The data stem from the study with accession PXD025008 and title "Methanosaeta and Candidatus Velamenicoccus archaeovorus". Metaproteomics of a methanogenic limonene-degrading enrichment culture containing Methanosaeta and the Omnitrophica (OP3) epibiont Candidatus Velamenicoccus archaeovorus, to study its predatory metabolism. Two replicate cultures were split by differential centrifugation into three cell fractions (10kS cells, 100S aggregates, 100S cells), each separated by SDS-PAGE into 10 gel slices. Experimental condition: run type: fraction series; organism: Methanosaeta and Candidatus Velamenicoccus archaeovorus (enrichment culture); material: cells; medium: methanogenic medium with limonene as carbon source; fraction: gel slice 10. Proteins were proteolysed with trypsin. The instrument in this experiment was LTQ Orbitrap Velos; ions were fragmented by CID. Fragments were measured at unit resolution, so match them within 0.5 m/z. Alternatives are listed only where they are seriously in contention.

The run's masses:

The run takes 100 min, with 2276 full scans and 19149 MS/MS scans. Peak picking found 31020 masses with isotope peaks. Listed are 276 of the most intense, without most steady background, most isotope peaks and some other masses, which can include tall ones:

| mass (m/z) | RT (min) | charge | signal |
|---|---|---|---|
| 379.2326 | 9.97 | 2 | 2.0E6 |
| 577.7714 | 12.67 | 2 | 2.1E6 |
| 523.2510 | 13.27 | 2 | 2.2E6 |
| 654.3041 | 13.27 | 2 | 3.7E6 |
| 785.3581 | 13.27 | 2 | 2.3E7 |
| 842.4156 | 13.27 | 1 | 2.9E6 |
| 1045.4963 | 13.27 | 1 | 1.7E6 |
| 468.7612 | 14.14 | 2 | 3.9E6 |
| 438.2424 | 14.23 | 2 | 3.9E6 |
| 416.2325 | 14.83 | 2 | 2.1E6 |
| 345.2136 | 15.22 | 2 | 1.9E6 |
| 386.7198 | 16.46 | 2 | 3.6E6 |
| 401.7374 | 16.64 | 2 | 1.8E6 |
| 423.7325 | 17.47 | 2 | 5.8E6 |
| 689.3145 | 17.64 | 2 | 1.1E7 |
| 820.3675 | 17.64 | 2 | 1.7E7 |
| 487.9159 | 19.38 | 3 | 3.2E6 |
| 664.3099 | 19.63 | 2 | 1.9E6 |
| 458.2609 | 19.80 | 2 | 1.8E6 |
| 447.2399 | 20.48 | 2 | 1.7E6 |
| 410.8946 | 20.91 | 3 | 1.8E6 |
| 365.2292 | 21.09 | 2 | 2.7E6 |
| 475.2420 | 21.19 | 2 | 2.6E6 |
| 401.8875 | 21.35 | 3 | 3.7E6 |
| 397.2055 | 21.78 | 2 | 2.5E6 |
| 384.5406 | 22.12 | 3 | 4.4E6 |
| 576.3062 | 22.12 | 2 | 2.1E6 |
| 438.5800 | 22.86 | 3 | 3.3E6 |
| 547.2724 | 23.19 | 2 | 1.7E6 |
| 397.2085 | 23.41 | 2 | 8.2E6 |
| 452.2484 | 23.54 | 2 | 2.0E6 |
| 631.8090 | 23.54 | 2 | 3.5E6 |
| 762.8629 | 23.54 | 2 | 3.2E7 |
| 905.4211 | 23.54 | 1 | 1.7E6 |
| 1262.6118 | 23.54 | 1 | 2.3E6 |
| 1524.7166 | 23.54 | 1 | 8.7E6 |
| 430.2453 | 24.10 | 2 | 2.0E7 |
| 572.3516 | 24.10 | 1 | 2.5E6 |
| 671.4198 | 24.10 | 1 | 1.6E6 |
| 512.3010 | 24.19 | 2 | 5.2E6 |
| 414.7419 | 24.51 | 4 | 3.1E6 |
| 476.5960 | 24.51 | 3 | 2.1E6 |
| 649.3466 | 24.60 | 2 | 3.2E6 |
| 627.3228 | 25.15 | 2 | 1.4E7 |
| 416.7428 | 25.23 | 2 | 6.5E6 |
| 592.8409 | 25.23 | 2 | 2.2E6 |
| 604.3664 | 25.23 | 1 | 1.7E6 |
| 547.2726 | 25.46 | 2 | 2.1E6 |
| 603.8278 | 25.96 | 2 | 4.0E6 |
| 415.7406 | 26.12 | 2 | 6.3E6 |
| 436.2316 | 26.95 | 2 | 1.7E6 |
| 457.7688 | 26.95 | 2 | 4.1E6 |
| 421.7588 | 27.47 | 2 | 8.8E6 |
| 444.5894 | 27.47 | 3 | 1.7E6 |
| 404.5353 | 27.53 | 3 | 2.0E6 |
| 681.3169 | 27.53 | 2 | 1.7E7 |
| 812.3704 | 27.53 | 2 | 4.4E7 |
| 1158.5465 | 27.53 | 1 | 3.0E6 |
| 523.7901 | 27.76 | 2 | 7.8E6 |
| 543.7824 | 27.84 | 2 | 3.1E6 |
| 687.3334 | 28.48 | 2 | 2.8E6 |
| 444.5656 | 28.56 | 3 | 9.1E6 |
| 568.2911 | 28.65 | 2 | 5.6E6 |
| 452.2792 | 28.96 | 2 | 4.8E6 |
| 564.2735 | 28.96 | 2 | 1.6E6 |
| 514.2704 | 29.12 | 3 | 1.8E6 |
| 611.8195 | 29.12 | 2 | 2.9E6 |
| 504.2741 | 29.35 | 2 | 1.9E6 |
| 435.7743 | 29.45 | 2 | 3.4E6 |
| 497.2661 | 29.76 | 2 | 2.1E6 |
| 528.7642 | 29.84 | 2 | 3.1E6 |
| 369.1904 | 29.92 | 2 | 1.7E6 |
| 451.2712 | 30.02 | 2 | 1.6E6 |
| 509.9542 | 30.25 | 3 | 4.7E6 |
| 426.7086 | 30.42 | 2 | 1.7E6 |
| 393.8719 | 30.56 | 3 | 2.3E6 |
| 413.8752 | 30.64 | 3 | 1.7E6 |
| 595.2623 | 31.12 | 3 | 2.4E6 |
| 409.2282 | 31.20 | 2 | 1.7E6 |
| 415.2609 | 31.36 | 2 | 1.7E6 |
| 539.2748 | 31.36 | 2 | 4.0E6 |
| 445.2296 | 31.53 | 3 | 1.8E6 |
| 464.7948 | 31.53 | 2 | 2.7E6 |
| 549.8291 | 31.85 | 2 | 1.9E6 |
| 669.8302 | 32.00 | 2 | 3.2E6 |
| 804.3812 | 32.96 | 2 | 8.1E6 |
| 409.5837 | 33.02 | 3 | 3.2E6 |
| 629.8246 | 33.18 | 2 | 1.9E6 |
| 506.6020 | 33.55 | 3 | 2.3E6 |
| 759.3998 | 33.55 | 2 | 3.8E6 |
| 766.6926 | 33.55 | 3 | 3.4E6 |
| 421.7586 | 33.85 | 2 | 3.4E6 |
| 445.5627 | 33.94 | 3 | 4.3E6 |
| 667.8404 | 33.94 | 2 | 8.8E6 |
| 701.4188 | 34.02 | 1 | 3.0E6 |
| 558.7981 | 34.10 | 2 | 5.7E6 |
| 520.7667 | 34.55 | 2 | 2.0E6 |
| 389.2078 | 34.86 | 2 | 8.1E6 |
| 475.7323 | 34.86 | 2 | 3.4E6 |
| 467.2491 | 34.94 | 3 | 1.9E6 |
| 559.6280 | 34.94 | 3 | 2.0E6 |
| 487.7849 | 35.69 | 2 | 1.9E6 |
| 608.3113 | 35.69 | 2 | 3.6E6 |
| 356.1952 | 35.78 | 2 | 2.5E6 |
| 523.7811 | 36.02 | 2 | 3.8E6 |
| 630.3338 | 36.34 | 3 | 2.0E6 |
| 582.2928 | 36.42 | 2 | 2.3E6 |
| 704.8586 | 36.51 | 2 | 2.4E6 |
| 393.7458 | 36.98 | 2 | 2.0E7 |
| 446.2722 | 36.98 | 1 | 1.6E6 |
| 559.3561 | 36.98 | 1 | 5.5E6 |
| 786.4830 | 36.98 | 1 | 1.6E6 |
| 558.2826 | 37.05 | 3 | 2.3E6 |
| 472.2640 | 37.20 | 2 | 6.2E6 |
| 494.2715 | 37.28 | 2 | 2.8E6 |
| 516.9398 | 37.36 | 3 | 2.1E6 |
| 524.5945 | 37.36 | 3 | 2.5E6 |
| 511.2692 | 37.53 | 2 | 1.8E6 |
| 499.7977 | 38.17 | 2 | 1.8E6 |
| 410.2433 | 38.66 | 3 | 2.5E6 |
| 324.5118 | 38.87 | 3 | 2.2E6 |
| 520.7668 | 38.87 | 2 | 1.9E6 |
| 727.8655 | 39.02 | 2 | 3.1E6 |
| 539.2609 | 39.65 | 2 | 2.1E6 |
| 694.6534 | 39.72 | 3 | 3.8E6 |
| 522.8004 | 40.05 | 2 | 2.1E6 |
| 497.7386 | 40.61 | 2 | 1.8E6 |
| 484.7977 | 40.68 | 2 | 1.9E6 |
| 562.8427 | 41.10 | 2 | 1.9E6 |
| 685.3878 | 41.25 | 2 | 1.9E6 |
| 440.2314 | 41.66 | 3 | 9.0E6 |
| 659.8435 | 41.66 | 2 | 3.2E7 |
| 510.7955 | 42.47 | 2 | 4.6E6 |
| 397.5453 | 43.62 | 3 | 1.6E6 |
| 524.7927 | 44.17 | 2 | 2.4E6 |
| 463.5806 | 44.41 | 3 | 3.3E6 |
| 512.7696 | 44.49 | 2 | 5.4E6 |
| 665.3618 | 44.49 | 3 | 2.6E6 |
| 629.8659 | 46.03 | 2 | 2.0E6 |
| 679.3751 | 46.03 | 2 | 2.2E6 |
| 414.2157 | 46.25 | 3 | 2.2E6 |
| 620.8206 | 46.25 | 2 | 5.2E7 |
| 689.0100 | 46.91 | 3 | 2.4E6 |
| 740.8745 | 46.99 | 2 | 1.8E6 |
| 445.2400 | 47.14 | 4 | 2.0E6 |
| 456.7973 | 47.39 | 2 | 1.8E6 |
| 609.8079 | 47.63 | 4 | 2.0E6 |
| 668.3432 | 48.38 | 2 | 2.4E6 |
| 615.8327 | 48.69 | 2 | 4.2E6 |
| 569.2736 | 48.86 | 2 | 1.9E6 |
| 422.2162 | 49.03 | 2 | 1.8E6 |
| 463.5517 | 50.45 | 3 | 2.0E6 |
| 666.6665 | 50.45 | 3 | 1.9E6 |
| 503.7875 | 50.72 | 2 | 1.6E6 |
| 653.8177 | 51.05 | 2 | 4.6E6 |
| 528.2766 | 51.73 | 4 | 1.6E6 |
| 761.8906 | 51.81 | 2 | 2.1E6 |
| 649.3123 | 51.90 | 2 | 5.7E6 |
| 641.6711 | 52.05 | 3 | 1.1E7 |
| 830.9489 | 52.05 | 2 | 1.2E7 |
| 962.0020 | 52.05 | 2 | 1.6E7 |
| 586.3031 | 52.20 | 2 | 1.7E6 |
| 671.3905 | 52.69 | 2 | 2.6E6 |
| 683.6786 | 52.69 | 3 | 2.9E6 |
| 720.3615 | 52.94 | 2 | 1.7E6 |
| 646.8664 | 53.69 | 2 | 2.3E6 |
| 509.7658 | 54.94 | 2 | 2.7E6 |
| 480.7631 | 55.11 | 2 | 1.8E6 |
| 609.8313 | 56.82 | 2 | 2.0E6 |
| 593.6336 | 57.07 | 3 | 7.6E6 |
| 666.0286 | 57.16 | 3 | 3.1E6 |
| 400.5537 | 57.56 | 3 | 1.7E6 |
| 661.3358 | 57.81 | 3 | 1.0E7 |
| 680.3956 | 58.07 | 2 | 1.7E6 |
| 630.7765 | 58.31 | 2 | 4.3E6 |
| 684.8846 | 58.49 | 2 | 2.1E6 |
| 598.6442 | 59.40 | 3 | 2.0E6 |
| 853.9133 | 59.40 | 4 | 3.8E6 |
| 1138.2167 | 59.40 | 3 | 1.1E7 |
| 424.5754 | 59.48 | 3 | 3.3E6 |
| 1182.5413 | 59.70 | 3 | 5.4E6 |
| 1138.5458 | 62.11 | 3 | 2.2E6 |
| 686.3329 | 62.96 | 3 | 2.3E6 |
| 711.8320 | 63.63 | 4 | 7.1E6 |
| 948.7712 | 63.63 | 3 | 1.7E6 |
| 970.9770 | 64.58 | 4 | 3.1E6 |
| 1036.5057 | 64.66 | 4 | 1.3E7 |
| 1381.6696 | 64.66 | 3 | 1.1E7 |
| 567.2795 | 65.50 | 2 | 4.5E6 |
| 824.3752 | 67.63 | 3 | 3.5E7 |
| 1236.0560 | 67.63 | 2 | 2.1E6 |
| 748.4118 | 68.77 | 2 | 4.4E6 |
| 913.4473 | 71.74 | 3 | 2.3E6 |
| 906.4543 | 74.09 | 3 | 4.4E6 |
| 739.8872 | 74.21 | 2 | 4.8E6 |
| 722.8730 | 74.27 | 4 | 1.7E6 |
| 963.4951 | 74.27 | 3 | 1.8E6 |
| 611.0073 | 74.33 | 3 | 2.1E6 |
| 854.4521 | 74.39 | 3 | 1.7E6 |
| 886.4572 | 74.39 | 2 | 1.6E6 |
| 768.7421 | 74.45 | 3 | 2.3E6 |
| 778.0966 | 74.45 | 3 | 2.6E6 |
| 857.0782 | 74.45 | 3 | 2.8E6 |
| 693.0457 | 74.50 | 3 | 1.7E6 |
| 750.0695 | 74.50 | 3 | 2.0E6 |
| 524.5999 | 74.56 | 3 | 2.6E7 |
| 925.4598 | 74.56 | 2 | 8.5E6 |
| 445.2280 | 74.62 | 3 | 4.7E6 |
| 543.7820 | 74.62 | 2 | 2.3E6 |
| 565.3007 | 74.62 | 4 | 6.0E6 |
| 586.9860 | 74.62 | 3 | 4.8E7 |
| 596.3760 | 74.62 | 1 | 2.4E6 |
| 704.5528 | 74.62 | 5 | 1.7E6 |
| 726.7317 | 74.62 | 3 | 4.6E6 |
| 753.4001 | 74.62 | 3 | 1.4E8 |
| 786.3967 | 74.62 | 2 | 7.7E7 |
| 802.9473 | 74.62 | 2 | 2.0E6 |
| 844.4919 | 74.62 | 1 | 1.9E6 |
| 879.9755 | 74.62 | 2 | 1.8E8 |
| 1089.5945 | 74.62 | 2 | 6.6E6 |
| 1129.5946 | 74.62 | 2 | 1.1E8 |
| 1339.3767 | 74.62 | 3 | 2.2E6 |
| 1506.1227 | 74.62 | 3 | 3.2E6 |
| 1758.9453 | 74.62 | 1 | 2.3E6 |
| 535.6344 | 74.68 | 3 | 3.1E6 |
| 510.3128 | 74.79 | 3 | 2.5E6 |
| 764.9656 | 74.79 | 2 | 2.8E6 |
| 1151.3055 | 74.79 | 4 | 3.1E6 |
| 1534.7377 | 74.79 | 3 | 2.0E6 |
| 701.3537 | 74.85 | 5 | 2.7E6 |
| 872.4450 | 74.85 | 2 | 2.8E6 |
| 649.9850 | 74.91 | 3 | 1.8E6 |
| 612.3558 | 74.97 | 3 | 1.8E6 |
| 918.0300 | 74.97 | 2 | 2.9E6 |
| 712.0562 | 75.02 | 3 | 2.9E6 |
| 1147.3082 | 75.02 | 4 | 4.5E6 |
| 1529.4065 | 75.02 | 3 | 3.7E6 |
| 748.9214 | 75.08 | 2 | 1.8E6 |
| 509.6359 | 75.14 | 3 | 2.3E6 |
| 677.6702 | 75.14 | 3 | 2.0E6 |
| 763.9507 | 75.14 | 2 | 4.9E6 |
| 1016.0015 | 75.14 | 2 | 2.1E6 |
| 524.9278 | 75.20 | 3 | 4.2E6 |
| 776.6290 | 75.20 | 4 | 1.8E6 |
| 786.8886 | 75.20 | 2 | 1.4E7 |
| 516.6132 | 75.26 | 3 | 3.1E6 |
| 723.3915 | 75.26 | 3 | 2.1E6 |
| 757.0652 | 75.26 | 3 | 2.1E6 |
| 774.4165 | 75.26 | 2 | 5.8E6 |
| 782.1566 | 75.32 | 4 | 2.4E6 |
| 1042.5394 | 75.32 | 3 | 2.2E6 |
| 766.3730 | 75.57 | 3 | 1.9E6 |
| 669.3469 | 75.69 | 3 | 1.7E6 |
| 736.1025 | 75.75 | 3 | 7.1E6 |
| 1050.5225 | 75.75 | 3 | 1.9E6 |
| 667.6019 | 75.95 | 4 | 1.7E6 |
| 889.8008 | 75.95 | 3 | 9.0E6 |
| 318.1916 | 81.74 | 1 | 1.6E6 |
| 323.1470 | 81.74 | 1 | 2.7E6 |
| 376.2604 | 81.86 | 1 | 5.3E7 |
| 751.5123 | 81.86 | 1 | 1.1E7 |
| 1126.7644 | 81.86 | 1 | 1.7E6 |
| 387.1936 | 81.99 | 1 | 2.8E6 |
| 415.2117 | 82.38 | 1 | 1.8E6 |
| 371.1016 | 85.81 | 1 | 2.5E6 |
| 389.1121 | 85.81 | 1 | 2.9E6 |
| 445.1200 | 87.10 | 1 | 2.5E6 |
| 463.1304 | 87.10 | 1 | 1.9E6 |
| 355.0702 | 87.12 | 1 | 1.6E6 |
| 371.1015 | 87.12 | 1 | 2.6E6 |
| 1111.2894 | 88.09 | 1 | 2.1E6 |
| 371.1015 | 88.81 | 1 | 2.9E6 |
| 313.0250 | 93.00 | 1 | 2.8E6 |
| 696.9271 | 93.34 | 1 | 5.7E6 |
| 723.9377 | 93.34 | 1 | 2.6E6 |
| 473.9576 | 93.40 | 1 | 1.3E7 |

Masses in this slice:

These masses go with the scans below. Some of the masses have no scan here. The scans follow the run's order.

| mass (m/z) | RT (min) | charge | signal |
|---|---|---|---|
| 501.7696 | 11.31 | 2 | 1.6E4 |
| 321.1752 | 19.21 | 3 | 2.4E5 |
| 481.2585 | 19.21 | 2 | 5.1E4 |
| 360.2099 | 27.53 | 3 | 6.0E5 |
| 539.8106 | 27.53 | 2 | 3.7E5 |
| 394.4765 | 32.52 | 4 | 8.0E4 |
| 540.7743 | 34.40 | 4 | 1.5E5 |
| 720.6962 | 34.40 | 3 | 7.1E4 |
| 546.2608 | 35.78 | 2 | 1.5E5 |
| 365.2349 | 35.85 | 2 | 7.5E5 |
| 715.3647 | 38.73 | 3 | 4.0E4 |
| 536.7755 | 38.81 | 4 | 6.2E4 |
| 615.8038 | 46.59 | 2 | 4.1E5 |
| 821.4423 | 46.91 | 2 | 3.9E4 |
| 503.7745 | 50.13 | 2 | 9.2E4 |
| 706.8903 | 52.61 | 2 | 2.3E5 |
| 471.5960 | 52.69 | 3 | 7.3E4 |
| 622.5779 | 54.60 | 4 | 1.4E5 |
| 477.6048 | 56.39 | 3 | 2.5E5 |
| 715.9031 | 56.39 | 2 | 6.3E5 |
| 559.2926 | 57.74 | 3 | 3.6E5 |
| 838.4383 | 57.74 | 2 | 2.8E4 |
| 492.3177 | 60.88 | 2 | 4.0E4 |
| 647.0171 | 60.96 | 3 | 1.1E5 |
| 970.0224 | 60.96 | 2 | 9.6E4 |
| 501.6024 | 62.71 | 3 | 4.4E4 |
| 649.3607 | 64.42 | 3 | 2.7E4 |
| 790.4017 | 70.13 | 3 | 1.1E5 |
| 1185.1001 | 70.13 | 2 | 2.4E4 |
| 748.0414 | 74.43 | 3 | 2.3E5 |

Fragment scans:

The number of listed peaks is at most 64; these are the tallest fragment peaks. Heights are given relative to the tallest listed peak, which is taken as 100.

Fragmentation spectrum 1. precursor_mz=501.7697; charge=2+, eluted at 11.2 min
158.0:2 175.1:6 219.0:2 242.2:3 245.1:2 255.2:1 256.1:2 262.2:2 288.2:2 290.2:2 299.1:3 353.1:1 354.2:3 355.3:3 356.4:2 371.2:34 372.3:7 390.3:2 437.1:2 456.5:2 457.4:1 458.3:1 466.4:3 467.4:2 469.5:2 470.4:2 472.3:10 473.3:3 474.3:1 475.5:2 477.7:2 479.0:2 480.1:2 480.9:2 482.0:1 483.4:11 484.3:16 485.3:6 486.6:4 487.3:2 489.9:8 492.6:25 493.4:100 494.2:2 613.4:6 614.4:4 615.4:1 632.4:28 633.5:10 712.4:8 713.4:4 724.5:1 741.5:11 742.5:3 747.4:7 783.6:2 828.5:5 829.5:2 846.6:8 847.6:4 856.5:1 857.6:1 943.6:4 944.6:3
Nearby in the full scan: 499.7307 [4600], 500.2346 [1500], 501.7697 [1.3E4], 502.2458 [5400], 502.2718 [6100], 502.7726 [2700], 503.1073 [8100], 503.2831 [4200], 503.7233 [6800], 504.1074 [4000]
Interpreted peaks: 175.1 -> y1, 262.2 -> y2, 390.3 -> y3, 632.4 -> y5, 747.4 -> y6, 846.6 -> y7, 256.1 -> b2, 371.2 -> b3, 613.4 -> b5, 741.5 -> b6, 354.2 -> b3-NH3, 483.4 -> b4-NH3, 472.3 -> a4, 492.6 -> p-H2O 2+, 633.5 -> y5 13C, 742.5 -> b6 13C, 847.6 -> y7 13C
Matches:
#1 RVDEIQSR - secure, 99%

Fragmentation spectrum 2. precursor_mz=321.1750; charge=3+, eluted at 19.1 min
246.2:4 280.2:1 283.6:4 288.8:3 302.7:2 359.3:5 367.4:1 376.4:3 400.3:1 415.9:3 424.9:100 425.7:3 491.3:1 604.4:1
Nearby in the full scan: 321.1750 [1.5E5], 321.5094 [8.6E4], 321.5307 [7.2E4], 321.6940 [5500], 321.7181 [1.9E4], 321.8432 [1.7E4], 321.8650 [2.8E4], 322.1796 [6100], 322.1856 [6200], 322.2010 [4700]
Interpreted peaks: 376.4 -> y6 2+, 424.9 -> y7 2+, 415.9 -> y7-H2O 2+
Matches:
#1 IPEGDKFR - probable, 90%

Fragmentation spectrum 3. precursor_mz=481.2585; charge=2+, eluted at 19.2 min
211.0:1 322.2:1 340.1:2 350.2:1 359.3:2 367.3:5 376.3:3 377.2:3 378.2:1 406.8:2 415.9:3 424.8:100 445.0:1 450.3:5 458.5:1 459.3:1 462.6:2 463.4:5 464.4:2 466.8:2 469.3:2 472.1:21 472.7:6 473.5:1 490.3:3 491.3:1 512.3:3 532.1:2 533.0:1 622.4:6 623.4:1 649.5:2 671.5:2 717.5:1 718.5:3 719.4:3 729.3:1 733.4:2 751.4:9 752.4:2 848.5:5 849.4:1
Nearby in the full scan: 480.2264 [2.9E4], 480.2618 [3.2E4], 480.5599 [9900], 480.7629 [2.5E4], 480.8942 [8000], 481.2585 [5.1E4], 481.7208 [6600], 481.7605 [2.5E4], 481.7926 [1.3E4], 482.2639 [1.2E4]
Interpreted peaks: 450.3 -> y3, 751.4 -> y6, 376.3 -> y6 2+, 848.5 -> y7, 424.8 -> y7 2+, 512.3 -> b5, 733.4 -> y6-H2O, 367.3 -> y6-H2O 2+, 472.1 -> p-H2O 2+, 752.4 -> y6 13C, 849.4 -> y7 13C
Matches:
#1 IPEGDKFR - secure, 98%

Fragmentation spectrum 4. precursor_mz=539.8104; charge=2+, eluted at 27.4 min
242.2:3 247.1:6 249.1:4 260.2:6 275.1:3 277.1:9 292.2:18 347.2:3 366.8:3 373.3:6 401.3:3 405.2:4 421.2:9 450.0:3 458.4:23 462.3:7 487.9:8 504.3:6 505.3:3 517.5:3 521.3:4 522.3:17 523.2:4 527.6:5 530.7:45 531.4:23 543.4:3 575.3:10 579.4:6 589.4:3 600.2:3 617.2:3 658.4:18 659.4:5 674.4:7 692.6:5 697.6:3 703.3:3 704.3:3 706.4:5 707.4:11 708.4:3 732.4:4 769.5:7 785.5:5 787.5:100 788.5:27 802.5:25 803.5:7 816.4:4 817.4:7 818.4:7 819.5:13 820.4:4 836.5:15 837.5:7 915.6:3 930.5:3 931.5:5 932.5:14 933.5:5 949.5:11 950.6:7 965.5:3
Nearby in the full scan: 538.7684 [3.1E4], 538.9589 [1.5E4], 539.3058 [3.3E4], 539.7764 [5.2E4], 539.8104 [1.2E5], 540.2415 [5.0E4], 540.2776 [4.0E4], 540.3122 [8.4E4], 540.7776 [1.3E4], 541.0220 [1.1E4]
Interpreted peaks: 260.2 -> y2, 373.3 -> y3, 543.4 -> y5, 658.4 -> y6, 787.5 -> y7, 458.4 -> y8 2+, 292.2 -> b2, 421.2 -> b3, 706.4 -> b6, 819.5 -> b7, 932.5 -> b8, 242.2 -> y2-H2O, 769.5 -> y7-H2O, 275.1 -> b2-NH3, 575.3 -> b5-H2O, 802.5 -> b7-NH3, 530.7 -> p-H2O 2+, 659.4 -> y6 13C, 788.5 -> y7 13C, 803.5 -> b7-NH3 13C, 820.4 -> b7 13C, 933.5 -> b8 13C
Matches:
#1 YKEDGIILK - secure, 99%

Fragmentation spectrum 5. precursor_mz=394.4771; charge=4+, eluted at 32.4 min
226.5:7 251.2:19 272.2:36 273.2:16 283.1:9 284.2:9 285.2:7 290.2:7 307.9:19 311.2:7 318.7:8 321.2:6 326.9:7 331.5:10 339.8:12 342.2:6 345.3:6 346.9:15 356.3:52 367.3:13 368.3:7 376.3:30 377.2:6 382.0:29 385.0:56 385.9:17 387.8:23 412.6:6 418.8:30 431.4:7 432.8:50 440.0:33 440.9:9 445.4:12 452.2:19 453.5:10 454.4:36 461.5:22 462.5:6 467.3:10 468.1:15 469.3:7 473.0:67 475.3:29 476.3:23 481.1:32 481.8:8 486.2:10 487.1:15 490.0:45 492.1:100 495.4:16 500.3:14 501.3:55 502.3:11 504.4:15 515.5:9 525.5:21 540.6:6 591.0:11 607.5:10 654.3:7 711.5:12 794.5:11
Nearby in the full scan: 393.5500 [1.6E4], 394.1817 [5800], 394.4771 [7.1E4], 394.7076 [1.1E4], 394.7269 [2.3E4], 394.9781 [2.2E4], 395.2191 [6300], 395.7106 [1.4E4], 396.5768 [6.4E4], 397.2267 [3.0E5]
Interpreted peaks: 501.3 -> y4, 711.5 -> y6, 356.3 -> y6 2+, 461.5 -> y8 2+, 490.0 -> y9 2+, 525.5 -> y10 2+, 591.0 -> y11 2+, 440.0 -> y12 3+, 473.0 -> y13 3+, 492.1 -> y14 3+, 654.3 -> b7, 376.3 -> b8 2+, 432.8 -> b9 2+, 307.9 -> y5 2+ or y8 3+, 367.3 -> b8-H2O 2+ or a4, 481.1 -> b10 2+ or y9-H2O 2+, 502.3 -> y4 13C
Matches:
#1 TGVHMAGPIPLPTKR - secure, 99%

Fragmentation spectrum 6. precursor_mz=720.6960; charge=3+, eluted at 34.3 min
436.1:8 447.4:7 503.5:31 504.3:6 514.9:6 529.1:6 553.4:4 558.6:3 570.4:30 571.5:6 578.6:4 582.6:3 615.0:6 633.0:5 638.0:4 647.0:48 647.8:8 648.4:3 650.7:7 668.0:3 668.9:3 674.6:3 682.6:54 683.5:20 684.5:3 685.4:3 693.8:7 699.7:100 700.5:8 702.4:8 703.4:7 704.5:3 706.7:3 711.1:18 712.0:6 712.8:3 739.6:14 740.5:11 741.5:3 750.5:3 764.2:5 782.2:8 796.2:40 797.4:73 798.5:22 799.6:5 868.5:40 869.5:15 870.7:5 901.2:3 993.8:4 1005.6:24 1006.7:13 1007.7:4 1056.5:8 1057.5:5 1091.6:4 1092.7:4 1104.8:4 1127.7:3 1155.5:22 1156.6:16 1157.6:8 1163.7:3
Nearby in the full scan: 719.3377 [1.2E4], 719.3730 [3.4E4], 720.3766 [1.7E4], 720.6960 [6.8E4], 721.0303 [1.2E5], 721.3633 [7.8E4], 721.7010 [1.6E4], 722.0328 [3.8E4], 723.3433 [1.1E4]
Interpreted peaks: 570.4 -> y5, 683.5 -> y6, 740.5 -> y7, 797.4 -> y8, 868.5 -> y9, 1005.6 -> y10, 503.5 -> y10 2+, 1056.5 -> b9, 1155.5 -> b10, 647.0 -> b11 2+, 682.6 -> b12 2+, 711.1 -> b13 2+, 739.6 -> b14 2+, 796.2 -> b15 2+, 571.5 -> y5 13C, 684.5 -> y6 13C, 741.5 -> y7 13C, 798.5 -> y8 13C, 869.5 -> y9 13C, 1006.7 -> y10 13C, 1057.5 -> b9 13C, 1156.6 -> b10 13C
Matches:
#1 RGM[Oxidation]TGYNPYVHAGGIPLGQR - secure, 99%

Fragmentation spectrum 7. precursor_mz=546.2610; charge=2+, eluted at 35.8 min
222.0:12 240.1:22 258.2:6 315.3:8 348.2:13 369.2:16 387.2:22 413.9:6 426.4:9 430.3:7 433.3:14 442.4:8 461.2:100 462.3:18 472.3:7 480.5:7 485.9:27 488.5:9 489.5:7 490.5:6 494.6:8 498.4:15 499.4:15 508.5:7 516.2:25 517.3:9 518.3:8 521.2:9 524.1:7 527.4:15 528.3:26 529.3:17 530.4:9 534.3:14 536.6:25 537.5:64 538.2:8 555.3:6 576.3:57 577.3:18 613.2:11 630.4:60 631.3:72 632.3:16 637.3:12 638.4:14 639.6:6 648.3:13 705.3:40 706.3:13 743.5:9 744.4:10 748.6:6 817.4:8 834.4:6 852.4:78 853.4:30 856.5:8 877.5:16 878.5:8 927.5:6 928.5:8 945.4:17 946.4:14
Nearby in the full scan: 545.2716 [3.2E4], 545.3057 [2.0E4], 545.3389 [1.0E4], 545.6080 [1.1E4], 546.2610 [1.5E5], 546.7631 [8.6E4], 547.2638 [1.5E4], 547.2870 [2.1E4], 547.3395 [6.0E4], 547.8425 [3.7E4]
Interpreted peaks: 461.2 -> y3, 576.3 -> y4, 705.3 -> y5, 852.4 -> y6, 240.1 -> b2, 387.2 -> b3, 516.2 -> b4, 631.3 -> b5, 817.4 -> b6, 945.4 -> b7, 258.2 -> y2-NH3, 834.4 -> y6-H2O, 222.0 -> b2-H2O, 369.2 -> b3-H2O, 613.2 -> b5-H2O, 927.5 -> b7-H2O, 928.5 -> b7-NH3, 537.5 -> p-H2O 2+, 462.3 -> y3 13C, 517.3 -> b4 13C, 577.3 -> y4 13C, 632.3 -> b5 13C, 706.3 -> y5 13C, 853.4 -> y6 13C
Matches:
#1 [Gln->pyro-Glu]-QKFEDWQK - secure, 99%

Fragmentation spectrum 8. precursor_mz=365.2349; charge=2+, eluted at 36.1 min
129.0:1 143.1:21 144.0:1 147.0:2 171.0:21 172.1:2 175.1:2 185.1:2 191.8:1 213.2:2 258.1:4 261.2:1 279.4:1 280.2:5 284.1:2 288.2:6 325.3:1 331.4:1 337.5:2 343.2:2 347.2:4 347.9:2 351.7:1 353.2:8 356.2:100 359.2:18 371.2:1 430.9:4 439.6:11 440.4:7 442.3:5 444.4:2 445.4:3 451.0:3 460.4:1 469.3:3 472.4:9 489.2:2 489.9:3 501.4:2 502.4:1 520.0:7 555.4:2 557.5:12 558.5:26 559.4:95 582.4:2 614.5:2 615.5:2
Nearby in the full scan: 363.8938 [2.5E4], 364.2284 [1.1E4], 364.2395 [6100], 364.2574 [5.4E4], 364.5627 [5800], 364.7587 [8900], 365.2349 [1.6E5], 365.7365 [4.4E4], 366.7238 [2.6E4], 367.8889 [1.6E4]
Interpreted peaks: 288.2 -> y2, 359.2 -> y3, 472.4 -> y4, 559.4 -> y5, 280.2 -> y5 2+, 171.0 -> b2, 258.1 -> b3, 442.3 -> b5, 555.4 -> b6, 353.2 -> b4-H2O, 143.1 -> a2, 356.2 -> p-H2O 2+
Matches:
#1 GISLALR - favoured, 80%

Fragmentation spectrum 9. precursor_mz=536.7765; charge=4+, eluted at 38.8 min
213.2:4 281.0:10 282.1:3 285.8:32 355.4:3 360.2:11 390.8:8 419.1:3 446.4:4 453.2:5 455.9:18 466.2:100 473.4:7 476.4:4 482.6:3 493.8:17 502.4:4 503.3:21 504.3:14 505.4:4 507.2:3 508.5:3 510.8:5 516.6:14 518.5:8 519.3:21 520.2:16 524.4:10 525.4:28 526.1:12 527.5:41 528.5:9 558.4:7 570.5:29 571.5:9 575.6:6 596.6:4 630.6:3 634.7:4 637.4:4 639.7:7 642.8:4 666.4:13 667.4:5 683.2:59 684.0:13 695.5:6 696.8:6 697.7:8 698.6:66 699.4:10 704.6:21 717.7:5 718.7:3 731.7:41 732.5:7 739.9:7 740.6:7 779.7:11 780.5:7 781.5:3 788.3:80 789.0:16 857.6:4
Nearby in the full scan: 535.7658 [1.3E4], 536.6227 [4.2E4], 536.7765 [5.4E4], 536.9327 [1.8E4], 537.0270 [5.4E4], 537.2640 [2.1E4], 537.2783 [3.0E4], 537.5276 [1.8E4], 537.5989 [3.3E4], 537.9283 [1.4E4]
Relative to scan 6, the neutral mass is about 15.99 Da lighter. Shared peaks include scan 6's y7. Moved by the same mass, divided by the ion's charge: that scan's b14 2+ to 731.7, b15 2+ to 788.3.
Interpreted peaks: 360.2 -> y3, 473.4 -> y4, 285.8 -> y5 2+, 740.6 -> y7, 683.2 -> y13 2+, 455.9 -> y13 3+, 493.8 -> y14 3+, 666.4 -> b6, 390.8 -> b7 2+, 731.7 -> b14 2+, 788.3 -> b15 2+, 503.3 -> b5 or y10 2+, 570.5 -> y5 or b10 2+, 667.4 -> b6 13C
Matches:
#1 RGMTGYNPYVHAGGIPLGQR - secure, 99%

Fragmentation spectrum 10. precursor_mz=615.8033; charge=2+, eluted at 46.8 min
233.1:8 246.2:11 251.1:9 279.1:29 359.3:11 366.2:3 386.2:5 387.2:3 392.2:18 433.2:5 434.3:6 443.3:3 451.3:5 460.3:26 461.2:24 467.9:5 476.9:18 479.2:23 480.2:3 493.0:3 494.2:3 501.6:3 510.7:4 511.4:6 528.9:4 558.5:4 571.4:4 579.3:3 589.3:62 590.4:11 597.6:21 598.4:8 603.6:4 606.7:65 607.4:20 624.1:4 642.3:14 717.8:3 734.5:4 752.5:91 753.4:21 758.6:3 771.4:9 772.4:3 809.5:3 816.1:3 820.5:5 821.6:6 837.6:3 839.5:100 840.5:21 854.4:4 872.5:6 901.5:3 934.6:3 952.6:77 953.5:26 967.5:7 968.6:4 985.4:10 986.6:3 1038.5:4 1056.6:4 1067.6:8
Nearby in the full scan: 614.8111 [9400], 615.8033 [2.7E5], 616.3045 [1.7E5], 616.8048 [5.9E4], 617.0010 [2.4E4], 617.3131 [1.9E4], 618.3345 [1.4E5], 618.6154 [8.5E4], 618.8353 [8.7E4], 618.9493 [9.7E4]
Interpreted peaks: 246.2 -> y2, 359.3 -> y3, 460.3 -> y4, 589.3 -> y5, 752.5 -> y6, 839.5 -> y7, 952.6 -> y8, 476.9 -> y8 2+, 1067.6 -> y9, 279.1 -> b2, 392.2 -> b3, 479.2 -> b4, 642.3 -> b5, 771.4 -> b6, 872.5 -> b7, 985.4 -> b8, 1056.6 -> b9, 443.3 -> y4-NH3, 571.4 -> y5-H2O, 734.5 -> y6-H2O, 934.6 -> y8-H2O, 854.4 -> b7-H2O, 967.5 -> b8-H2O, 1038.5 -> b9-H2O, 251.1 -> a2, 451.3 -> a4, 606.7 -> p-H2O 2+, 480.2 -> b4 13C, 590.4 -> y5 13C, 753.4 -> y6 13C, 772.4 -> b6 13C, 840.5 -> y7 13C, 953.5 -> y8 13C, 968.6 -> b8-H2O 13C, 986.6 -> b8 13C
Matches:
#1 YDLSYETLAR - secure, 99%

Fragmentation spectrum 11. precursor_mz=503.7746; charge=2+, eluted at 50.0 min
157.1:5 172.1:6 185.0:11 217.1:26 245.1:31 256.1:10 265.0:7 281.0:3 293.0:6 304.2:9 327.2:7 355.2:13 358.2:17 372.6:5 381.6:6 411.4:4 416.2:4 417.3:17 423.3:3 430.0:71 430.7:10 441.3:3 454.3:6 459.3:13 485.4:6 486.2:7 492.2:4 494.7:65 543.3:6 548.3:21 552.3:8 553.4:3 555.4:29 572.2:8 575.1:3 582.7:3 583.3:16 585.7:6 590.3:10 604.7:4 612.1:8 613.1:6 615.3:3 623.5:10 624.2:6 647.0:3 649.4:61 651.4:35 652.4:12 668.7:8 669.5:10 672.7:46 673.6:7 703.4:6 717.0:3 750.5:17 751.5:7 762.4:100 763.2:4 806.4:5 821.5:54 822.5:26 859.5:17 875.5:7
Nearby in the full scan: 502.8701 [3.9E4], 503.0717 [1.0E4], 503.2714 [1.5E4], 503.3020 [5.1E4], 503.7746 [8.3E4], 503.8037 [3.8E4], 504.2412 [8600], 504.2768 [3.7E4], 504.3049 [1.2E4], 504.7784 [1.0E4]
Interpreted peaks: 304.2 -> y2, 417.3 -> y3, 548.3 -> y4, 649.4 -> y5, 762.4 -> y6, 875.5 -> y7, 245.1 -> b2, 358.2 -> b3, 459.3 -> b4, 590.3 -> b5, 703.4 -> b6, 859.5 -> b7, 441.3 -> b4-H2O, 217.1 -> a2, 494.7 -> p-H2O 2+
Matches:
#1 MLLTMIRE - secure, 99%

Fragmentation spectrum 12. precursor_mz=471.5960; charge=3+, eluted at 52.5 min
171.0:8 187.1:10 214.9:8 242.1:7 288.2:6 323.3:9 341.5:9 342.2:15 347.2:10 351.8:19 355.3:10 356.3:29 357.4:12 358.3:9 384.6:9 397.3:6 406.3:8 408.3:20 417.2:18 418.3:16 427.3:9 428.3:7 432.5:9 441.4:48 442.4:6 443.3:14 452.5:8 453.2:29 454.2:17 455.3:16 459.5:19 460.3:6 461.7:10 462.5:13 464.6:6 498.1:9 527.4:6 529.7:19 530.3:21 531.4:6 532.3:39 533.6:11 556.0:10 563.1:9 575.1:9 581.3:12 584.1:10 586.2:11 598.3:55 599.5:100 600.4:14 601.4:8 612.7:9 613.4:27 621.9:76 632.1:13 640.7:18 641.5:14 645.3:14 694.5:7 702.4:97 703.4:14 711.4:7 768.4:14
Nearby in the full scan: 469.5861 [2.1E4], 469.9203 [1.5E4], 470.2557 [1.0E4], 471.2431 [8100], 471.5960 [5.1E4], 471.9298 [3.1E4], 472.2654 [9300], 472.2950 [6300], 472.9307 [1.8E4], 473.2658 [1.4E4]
Interpreted peaks: 288.2 -> y2, 417.2 -> y3, 530.3 -> y4, 702.4 -> y6, 351.8 -> y6 2+, 408.3 -> y7 2+, 527.4 -> y9 2+, 584.1 -> y10 2+, 406.3 -> b7 2+, 441.4 -> b8 2+, 563.1 -> b10 2+, 397.3 -> b7-H2O 2+, 531.4 -> y4 13C, 703.4 -> y6 13C
Matches:
#1 MNLHTLTALELR picked at isotope +1 - secure, 98%

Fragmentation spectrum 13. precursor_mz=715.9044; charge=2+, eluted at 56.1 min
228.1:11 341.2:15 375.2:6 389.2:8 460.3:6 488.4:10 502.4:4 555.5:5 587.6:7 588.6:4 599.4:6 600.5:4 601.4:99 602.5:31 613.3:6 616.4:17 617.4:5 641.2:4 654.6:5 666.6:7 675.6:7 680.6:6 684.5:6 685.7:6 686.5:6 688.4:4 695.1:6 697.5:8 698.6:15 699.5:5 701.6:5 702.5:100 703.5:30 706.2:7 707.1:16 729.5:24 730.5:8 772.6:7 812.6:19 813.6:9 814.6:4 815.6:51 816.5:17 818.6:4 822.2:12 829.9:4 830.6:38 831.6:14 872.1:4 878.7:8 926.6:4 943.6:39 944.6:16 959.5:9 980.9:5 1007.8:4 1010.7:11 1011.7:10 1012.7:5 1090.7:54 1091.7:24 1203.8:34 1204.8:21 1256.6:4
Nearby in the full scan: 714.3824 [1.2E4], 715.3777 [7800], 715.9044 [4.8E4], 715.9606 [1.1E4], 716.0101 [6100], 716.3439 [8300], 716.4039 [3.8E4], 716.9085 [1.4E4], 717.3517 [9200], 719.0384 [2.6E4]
Interpreted peaks: 375.2 -> y3, 601.4 -> y5, 702.5 -> y6, 815.6 -> y7, 943.6 -> y8, 1090.7 -> y9, 1203.8 -> y10, 666.6 -> y11 2+, 228.1 -> b2, 341.2 -> b3, 488.4 -> b4, 616.4 -> b5, 729.5 -> b6, 830.6 -> b7, 684.5 -> y6-H2O, 926.6 -> y8-NH3, 599.4 -> b5-NH3, 812.6 -> b7-H2O, 460.3 -> a4, 701.6 -> a6, 707.1 -> p-H2O 2+, 602.5 -> y5 13C, 617.4 -> b5 13C, 703.5 -> y6 13C, 730.5 -> b6 13C, 816.5 -> y7 13C, 831.6 -> b7 13C, 944.6 -> y8 13C, 1091.7 -> y9 13C, 1204.8 -> y10 13C
Matches:
#1 VQIFQITPESIR - secure, 99%

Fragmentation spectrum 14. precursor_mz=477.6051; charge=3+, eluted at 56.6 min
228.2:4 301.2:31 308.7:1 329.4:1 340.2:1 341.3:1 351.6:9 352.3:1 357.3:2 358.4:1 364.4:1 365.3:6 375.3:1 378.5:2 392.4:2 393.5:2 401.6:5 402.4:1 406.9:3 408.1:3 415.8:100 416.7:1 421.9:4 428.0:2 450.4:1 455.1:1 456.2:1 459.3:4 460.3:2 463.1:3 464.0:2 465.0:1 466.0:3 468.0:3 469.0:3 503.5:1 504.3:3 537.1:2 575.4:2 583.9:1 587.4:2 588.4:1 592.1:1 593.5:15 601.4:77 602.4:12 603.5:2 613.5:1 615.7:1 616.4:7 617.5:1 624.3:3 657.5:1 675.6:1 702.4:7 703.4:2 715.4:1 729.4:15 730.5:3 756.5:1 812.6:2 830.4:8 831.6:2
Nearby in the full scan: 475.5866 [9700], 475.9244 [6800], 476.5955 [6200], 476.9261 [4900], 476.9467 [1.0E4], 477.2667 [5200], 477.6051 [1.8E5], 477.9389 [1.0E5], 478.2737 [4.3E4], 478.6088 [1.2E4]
The same neutral mass as scan 13, at another charge and at about the same time. Recurring here: scan 13's b2, b5, b6, b7, y5 and y6.
Interpreted peaks: 504.3 -> y4, 601.4 -> y5, 301.2 -> y5 2+, 702.4 -> y6, 351.6 -> y6 2+, 228.2 -> b2, 616.4 -> b5, 729.4 -> b6, 365.3 -> b6 2+, 830.4 -> b7, 415.8 -> b7 2+, 357.3 -> y3-H2O, 593.5 -> y10-H2O 2+, 617.5 -> b5 13C, 703.4 -> y6 13C, 730.5 -> b6 13C, 831.6 -> b7 13C
Matches:
#1 VQIFQITPESIR - secure, 99%

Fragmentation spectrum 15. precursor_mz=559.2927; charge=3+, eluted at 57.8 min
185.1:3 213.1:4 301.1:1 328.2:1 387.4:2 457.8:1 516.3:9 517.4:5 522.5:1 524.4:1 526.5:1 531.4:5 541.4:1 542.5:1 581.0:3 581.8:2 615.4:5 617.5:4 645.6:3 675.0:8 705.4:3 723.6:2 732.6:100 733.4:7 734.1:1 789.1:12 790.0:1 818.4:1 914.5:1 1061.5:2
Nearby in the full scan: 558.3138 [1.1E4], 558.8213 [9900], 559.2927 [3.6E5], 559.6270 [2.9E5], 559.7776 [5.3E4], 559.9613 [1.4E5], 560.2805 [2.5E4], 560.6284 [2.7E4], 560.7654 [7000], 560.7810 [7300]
Interpreted peaks: 387.4 -> y3, 516.3 -> y4, 615.4 -> y5, 617.5 -> y10 2+, 675.0 -> y11 2+, 732.6 -> y12 2+, 789.1 -> y13 2+, 213.1 -> b2, 328.2 -> b3, 914.5 -> b8, 1061.5 -> b9, 531.4 -> b9 2+, 581.0 -> b10 2+, 645.6 -> b11 2+, 185.1 -> a2
Matches:
#1 VLDDADREFVEVLR - secure, 99%

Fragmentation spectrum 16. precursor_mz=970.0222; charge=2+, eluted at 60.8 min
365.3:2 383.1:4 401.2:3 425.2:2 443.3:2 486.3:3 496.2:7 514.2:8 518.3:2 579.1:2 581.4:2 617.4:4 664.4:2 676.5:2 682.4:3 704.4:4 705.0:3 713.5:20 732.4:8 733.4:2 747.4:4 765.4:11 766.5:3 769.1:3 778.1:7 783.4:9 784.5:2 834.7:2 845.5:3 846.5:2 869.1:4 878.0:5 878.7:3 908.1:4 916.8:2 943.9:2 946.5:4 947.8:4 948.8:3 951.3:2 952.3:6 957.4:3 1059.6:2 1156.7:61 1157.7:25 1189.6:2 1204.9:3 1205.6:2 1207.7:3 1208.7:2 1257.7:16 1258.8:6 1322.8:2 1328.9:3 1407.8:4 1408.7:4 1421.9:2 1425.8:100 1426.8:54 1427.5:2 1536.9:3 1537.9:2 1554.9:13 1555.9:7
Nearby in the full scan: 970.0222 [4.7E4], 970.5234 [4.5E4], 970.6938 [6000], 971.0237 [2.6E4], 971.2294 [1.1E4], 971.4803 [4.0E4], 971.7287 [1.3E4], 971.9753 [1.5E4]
Interpreted peaks: 518.3 -> y4, 617.4 -> y5, 732.4 -> y6, 845.5 -> y7, 946.5 -> y8, 1156.7 -> y10, 579.1 -> y10 2+, 1257.7 -> y11, 1425.8 -> y13, 713.5 -> y13 2+, 1554.9 -> y14, 778.1 -> y14 2+, 878.0 -> y16 2+, 514.2 -> b5, 682.4 -> b7, 783.4 -> b8, 1207.7 -> b12, 1322.8 -> b13, 1407.8 -> y13-H2O, 496.2 -> b5-H2O, 664.4 -> b7-H2O, 765.4 -> b8-H2O, 486.3 -> a5, 733.4 -> y6 13C, 766.5 -> b8-H2O 13C, 784.5 -> b8 13C, 846.5 -> y7 13C, 1157.7 -> y10 13C, 1208.7 -> b12 13C, 1258.8 -> y11 13C, 1426.8 -> y13 13C, 1555.9 -> y14 13C
Matches:
#1 IASIEPATPLTLDVDEVR - secure, 99%

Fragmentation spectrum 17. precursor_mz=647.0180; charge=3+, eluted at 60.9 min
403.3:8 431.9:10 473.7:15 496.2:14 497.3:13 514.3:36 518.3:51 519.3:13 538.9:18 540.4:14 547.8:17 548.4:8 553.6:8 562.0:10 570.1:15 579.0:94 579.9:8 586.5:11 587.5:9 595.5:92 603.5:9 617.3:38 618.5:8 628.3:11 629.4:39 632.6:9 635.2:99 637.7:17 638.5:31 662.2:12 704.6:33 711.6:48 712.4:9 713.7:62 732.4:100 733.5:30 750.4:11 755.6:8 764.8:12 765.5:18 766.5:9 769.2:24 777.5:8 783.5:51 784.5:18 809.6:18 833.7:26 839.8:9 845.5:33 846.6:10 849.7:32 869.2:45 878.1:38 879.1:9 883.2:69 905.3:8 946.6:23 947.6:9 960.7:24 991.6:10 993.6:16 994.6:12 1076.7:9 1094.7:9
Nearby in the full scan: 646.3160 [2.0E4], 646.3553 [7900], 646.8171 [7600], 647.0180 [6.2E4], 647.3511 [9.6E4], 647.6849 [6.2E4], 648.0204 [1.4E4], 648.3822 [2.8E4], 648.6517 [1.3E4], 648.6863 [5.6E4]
The same neutral mass as scan 16, in a different charge state and at about the same time. The peaks in common include scan 16's y4, y5, y6, y7, y8, y10 2+, y13 2+ and y16 2+.
Interpreted peaks: 403.3 -> y3, 518.3 -> y4, 617.3 -> y5, 732.4 -> y6, 845.5 -> y7, 946.6 -> y8, 579.0 -> y10 2+, 629.4 -> y11 2+, 713.7 -> y13 2+, 777.5 -> y14 2+, 878.1 -> y16 2+, 514.3 -> b5, 783.5 -> b8, 993.6 -> b10, 1094.7 -> b11, 547.8 -> b11 2+, 711.6 -> b14 2+, 833.7 -> b16 2+, 883.2 -> b17 2+, 765.5 -> b8-H2O, 431.9 -> b9-H2O 2+, 538.9 -> b11-H2O 2+, 595.5 -> b12-H2O 2+, 769.2 -> b15 2+ or y14-H2O 2+, 519.3 -> y4 13C, 618.5 -> y5 13C, 733.5 -> y6 13C, 766.5 -> b8-H2O 13C, 784.5 -> b8 13C, 846.6 -> y7 13C, 947.6 -> y8 13C, 994.6 -> b10 13C
Matches:
#1 IASIEPATPLTLDVDEVR - secure, 99%

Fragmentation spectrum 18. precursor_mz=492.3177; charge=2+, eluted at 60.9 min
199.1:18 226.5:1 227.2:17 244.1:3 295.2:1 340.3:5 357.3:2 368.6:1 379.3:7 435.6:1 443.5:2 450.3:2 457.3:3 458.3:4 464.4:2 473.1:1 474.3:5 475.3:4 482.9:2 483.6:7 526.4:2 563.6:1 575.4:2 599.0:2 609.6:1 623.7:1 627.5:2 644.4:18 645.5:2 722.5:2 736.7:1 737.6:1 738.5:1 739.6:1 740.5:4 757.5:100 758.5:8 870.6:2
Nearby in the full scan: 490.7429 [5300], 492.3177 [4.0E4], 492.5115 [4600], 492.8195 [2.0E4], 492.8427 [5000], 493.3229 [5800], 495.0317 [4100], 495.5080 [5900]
Interpreted peaks: 244.1 -> y2, 357.3 -> y3, 458.3 -> y4, 644.4 -> y5, 757.5 -> y6, 379.3 -> y6 2+, 870.6 -> y7, 227.2 -> b2, 526.4 -> b4, 627.5 -> b5, 740.5 -> b6, 199.1 -> a2, 483.6 -> p-H2O 2+, 645.5 -> y5 13C, 758.5 -> y6 13C
Matches:
#1 LILWTLPK - secure, 99%

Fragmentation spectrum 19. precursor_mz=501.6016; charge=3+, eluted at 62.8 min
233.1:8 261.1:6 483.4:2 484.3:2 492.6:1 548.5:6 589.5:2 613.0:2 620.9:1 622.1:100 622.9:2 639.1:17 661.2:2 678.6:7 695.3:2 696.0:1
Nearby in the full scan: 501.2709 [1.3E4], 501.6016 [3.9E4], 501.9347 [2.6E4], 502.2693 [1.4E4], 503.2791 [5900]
Interpreted peaks: 548.5 -> y10 2+, 622.1 -> y11 2+, 678.6 -> y12 2+, 261.1 -> b2, 613.0 -> y11-H2O 2+, 233.1 -> a2
Matches:
#1 FLFSESAADIFKK - probable, 90%

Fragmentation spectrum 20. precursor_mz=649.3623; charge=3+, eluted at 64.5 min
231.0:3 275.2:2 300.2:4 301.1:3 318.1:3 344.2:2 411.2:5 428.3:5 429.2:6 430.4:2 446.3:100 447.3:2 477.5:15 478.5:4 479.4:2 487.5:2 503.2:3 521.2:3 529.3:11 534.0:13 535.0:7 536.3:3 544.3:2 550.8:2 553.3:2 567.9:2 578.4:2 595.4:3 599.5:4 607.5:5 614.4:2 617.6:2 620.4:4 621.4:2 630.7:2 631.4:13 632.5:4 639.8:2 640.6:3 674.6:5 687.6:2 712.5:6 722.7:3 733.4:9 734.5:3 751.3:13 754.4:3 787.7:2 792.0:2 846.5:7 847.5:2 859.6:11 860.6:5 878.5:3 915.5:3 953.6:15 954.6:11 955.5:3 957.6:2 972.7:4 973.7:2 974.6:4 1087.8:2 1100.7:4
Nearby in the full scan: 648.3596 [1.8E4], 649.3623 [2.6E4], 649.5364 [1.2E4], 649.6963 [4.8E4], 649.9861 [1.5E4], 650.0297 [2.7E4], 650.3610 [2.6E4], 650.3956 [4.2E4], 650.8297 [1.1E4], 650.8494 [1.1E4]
Interpreted peaks: 275.2 -> y2, 620.4 -> y5, 733.4 -> y6, 846.5 -> y7, 974.6 -> y8, 674.6 -> y11 2+, 599.5 -> b5, 712.5 -> b6, 859.6 -> b7, 972.7 -> b8, 1100.7 -> b9, 607.5 -> b10 2+, 957.6 -> y8-NH3, 734.5 -> y6 13C, 847.5 -> y7 13C, 860.6 -> b7 13C, 973.7 -> b8 13C
Matches:
#1 RSLQNLFIQIIDDDKK - secure, 99%

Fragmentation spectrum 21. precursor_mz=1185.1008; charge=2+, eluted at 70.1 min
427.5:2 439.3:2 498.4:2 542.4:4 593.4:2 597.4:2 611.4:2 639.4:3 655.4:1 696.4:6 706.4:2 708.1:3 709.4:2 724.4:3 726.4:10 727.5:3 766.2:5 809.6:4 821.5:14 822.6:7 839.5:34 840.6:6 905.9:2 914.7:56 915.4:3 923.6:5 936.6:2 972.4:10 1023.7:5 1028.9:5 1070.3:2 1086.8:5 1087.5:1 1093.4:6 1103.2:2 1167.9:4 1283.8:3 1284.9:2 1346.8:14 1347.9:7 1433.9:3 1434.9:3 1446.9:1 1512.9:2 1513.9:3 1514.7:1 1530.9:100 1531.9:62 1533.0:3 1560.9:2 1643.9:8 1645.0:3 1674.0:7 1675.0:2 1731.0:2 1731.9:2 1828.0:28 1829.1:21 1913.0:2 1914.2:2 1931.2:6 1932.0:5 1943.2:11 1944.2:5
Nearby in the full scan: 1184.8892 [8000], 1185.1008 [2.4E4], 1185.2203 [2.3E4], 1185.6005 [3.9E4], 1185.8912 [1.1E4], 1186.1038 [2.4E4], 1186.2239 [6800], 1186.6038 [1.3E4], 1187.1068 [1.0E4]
Interpreted peaks: 439.3 -> y3, 696.4 -> y6, 809.6 -> y7, 923.6 -> y8, 1086.8 -> y9, 1346.8 -> y11, 1433.9 -> y12, 1530.9 -> y13, 766.2 -> y13 2+, 1643.9 -> y14, 1828.0 -> y16, 914.7 -> y16 2+, 1943.2 -> y17, 972.4 -> y17 2+, 1028.9 -> y18 2+, 1093.4 -> y19 2+, 542.4 -> b5, 726.4 -> b7, 839.5 -> b8, 936.6 -> b9, 1023.7 -> b10, 1283.8 -> b12, 1446.9 -> b13, 1560.9 -> b14, 1674.0 -> b15, 1931.2 -> b18, 1513.9 -> y13-NH3, 821.5 -> b8-H2O, 1913.0 -> b18-H2O, 727.5 -> b7 13C, 840.6 -> b8 13C, 1284.9 -> b12 13C, 1347.9 -> y11 13C, 1434.9 -> y12 13C, 1514.7 -> y13-NH3 13C, 1531.9 -> y13 13C, 1645.0 -> y14 13C, 1675.0 -> b15 13C, 1829.1 -> y16 13C, 1932.0 -> b18 13C, 1944.2 -> y17 13C
Matches:
#1 AIEIDPSLPSPYYNLGSIYEK - secure, 99%

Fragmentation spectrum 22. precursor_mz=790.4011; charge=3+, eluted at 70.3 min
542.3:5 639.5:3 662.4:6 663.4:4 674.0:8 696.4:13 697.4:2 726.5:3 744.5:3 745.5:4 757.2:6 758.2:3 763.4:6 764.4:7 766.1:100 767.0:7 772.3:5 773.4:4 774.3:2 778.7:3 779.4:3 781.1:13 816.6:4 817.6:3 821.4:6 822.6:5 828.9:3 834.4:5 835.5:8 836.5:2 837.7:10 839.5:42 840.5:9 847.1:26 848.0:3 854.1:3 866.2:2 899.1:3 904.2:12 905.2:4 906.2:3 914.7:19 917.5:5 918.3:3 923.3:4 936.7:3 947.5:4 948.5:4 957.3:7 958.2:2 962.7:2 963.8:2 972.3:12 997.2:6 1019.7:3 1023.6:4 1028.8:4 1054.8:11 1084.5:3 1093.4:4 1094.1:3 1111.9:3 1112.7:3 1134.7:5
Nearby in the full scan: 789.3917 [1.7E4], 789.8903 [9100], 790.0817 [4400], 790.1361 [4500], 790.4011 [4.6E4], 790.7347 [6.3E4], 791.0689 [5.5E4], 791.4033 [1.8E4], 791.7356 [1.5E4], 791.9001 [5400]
Same neutral mass as scan 21, in a different charge state and at about the same time. The peaks in common include scan 21's b5, b8, b10, y6, y13 2+, y16 2+ and y17 2+.
Interpreted peaks: 696.4 -> y6, 674.0 -> y11 2+, 766.1 -> y13 2+, 914.7 -> y16 2+, 972.3 -> y17 2+, 542.3 -> b5, 839.5 -> b8, 1023.6 -> b10, 781.1 -> b14 2+, 837.7 -> b15 2+, 697.4 -> y6 13C, 840.5 -> b8 13C
Matches:
#1 AIEIDPSLPSPYYNLGSIYEK - secure, 99%

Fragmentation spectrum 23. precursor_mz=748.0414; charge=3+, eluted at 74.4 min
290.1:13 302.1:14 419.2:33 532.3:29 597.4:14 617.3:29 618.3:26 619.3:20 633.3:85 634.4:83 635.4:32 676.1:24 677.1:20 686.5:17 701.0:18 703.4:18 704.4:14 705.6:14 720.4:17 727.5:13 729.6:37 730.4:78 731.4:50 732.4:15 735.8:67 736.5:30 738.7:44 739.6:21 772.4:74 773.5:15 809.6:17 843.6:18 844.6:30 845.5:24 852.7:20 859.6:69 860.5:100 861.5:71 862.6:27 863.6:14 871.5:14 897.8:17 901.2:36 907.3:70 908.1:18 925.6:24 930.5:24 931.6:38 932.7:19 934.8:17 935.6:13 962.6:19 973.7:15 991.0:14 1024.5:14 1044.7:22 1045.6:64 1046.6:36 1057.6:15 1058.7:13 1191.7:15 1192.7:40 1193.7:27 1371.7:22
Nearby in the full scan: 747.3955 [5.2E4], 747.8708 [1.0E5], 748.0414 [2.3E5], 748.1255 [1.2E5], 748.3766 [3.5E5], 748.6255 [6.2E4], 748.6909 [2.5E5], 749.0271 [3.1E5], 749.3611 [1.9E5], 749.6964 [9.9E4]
Interpreted peaks: -
Matches: no confident match

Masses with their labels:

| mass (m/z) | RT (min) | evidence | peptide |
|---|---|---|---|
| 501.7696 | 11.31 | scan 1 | RVDEIQSR |
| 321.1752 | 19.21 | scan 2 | IPEGDKFR |
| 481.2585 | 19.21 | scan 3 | IPEGDKFR |
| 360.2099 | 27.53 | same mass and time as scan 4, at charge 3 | YKEDGIILK |
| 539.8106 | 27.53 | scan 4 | YKEDGIILK |
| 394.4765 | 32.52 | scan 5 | TGVHMAGPIPLPTKR |
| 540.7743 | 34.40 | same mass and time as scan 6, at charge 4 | RGM[Oxidation]TGYNPYVHAGGIPLGQR |
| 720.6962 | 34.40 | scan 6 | RGM[Oxidation]TGYNPYVHAGGIPLGQR |
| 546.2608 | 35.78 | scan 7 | [Gln->pyro-Glu]-QKFEDWQK |
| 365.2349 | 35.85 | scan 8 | GISLALR (uncertain) |
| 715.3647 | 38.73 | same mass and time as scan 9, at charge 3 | RGMTGYNPYVHAGGIPLGQR |
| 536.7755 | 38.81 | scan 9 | RGMTGYNPYVHAGGIPLGQR |
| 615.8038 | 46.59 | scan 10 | YDLSYETLAR |
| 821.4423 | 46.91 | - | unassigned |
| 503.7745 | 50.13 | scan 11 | MLLTMIRE |
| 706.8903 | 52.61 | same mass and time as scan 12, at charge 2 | MNLHTLTALELR picked at isotope +1 |
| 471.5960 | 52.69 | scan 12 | MNLHTLTALELR picked at isotope +1 |
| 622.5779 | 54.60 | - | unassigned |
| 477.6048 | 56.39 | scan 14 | VQIFQITPESIR |
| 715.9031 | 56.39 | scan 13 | VQIFQITPESIR |
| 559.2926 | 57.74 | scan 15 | VLDDADREFVEVLR |
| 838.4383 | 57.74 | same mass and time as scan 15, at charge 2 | VLDDADREFVEVLR |
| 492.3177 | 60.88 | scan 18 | LILWTLPK |
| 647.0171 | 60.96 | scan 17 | IASIEPATPLTLDVDEVR |
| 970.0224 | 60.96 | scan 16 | IASIEPATPLTLDVDEVR |
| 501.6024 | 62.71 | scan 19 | FLFSESAADIFKK |
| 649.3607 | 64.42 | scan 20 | RSLQNLFIQIIDDDKK |
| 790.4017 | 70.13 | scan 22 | AIEIDPSLPSPYYNLGSIYEK |
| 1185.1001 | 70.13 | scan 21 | AIEIDPSLPSPYYNLGSIYEK |
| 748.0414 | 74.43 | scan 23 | unassigned |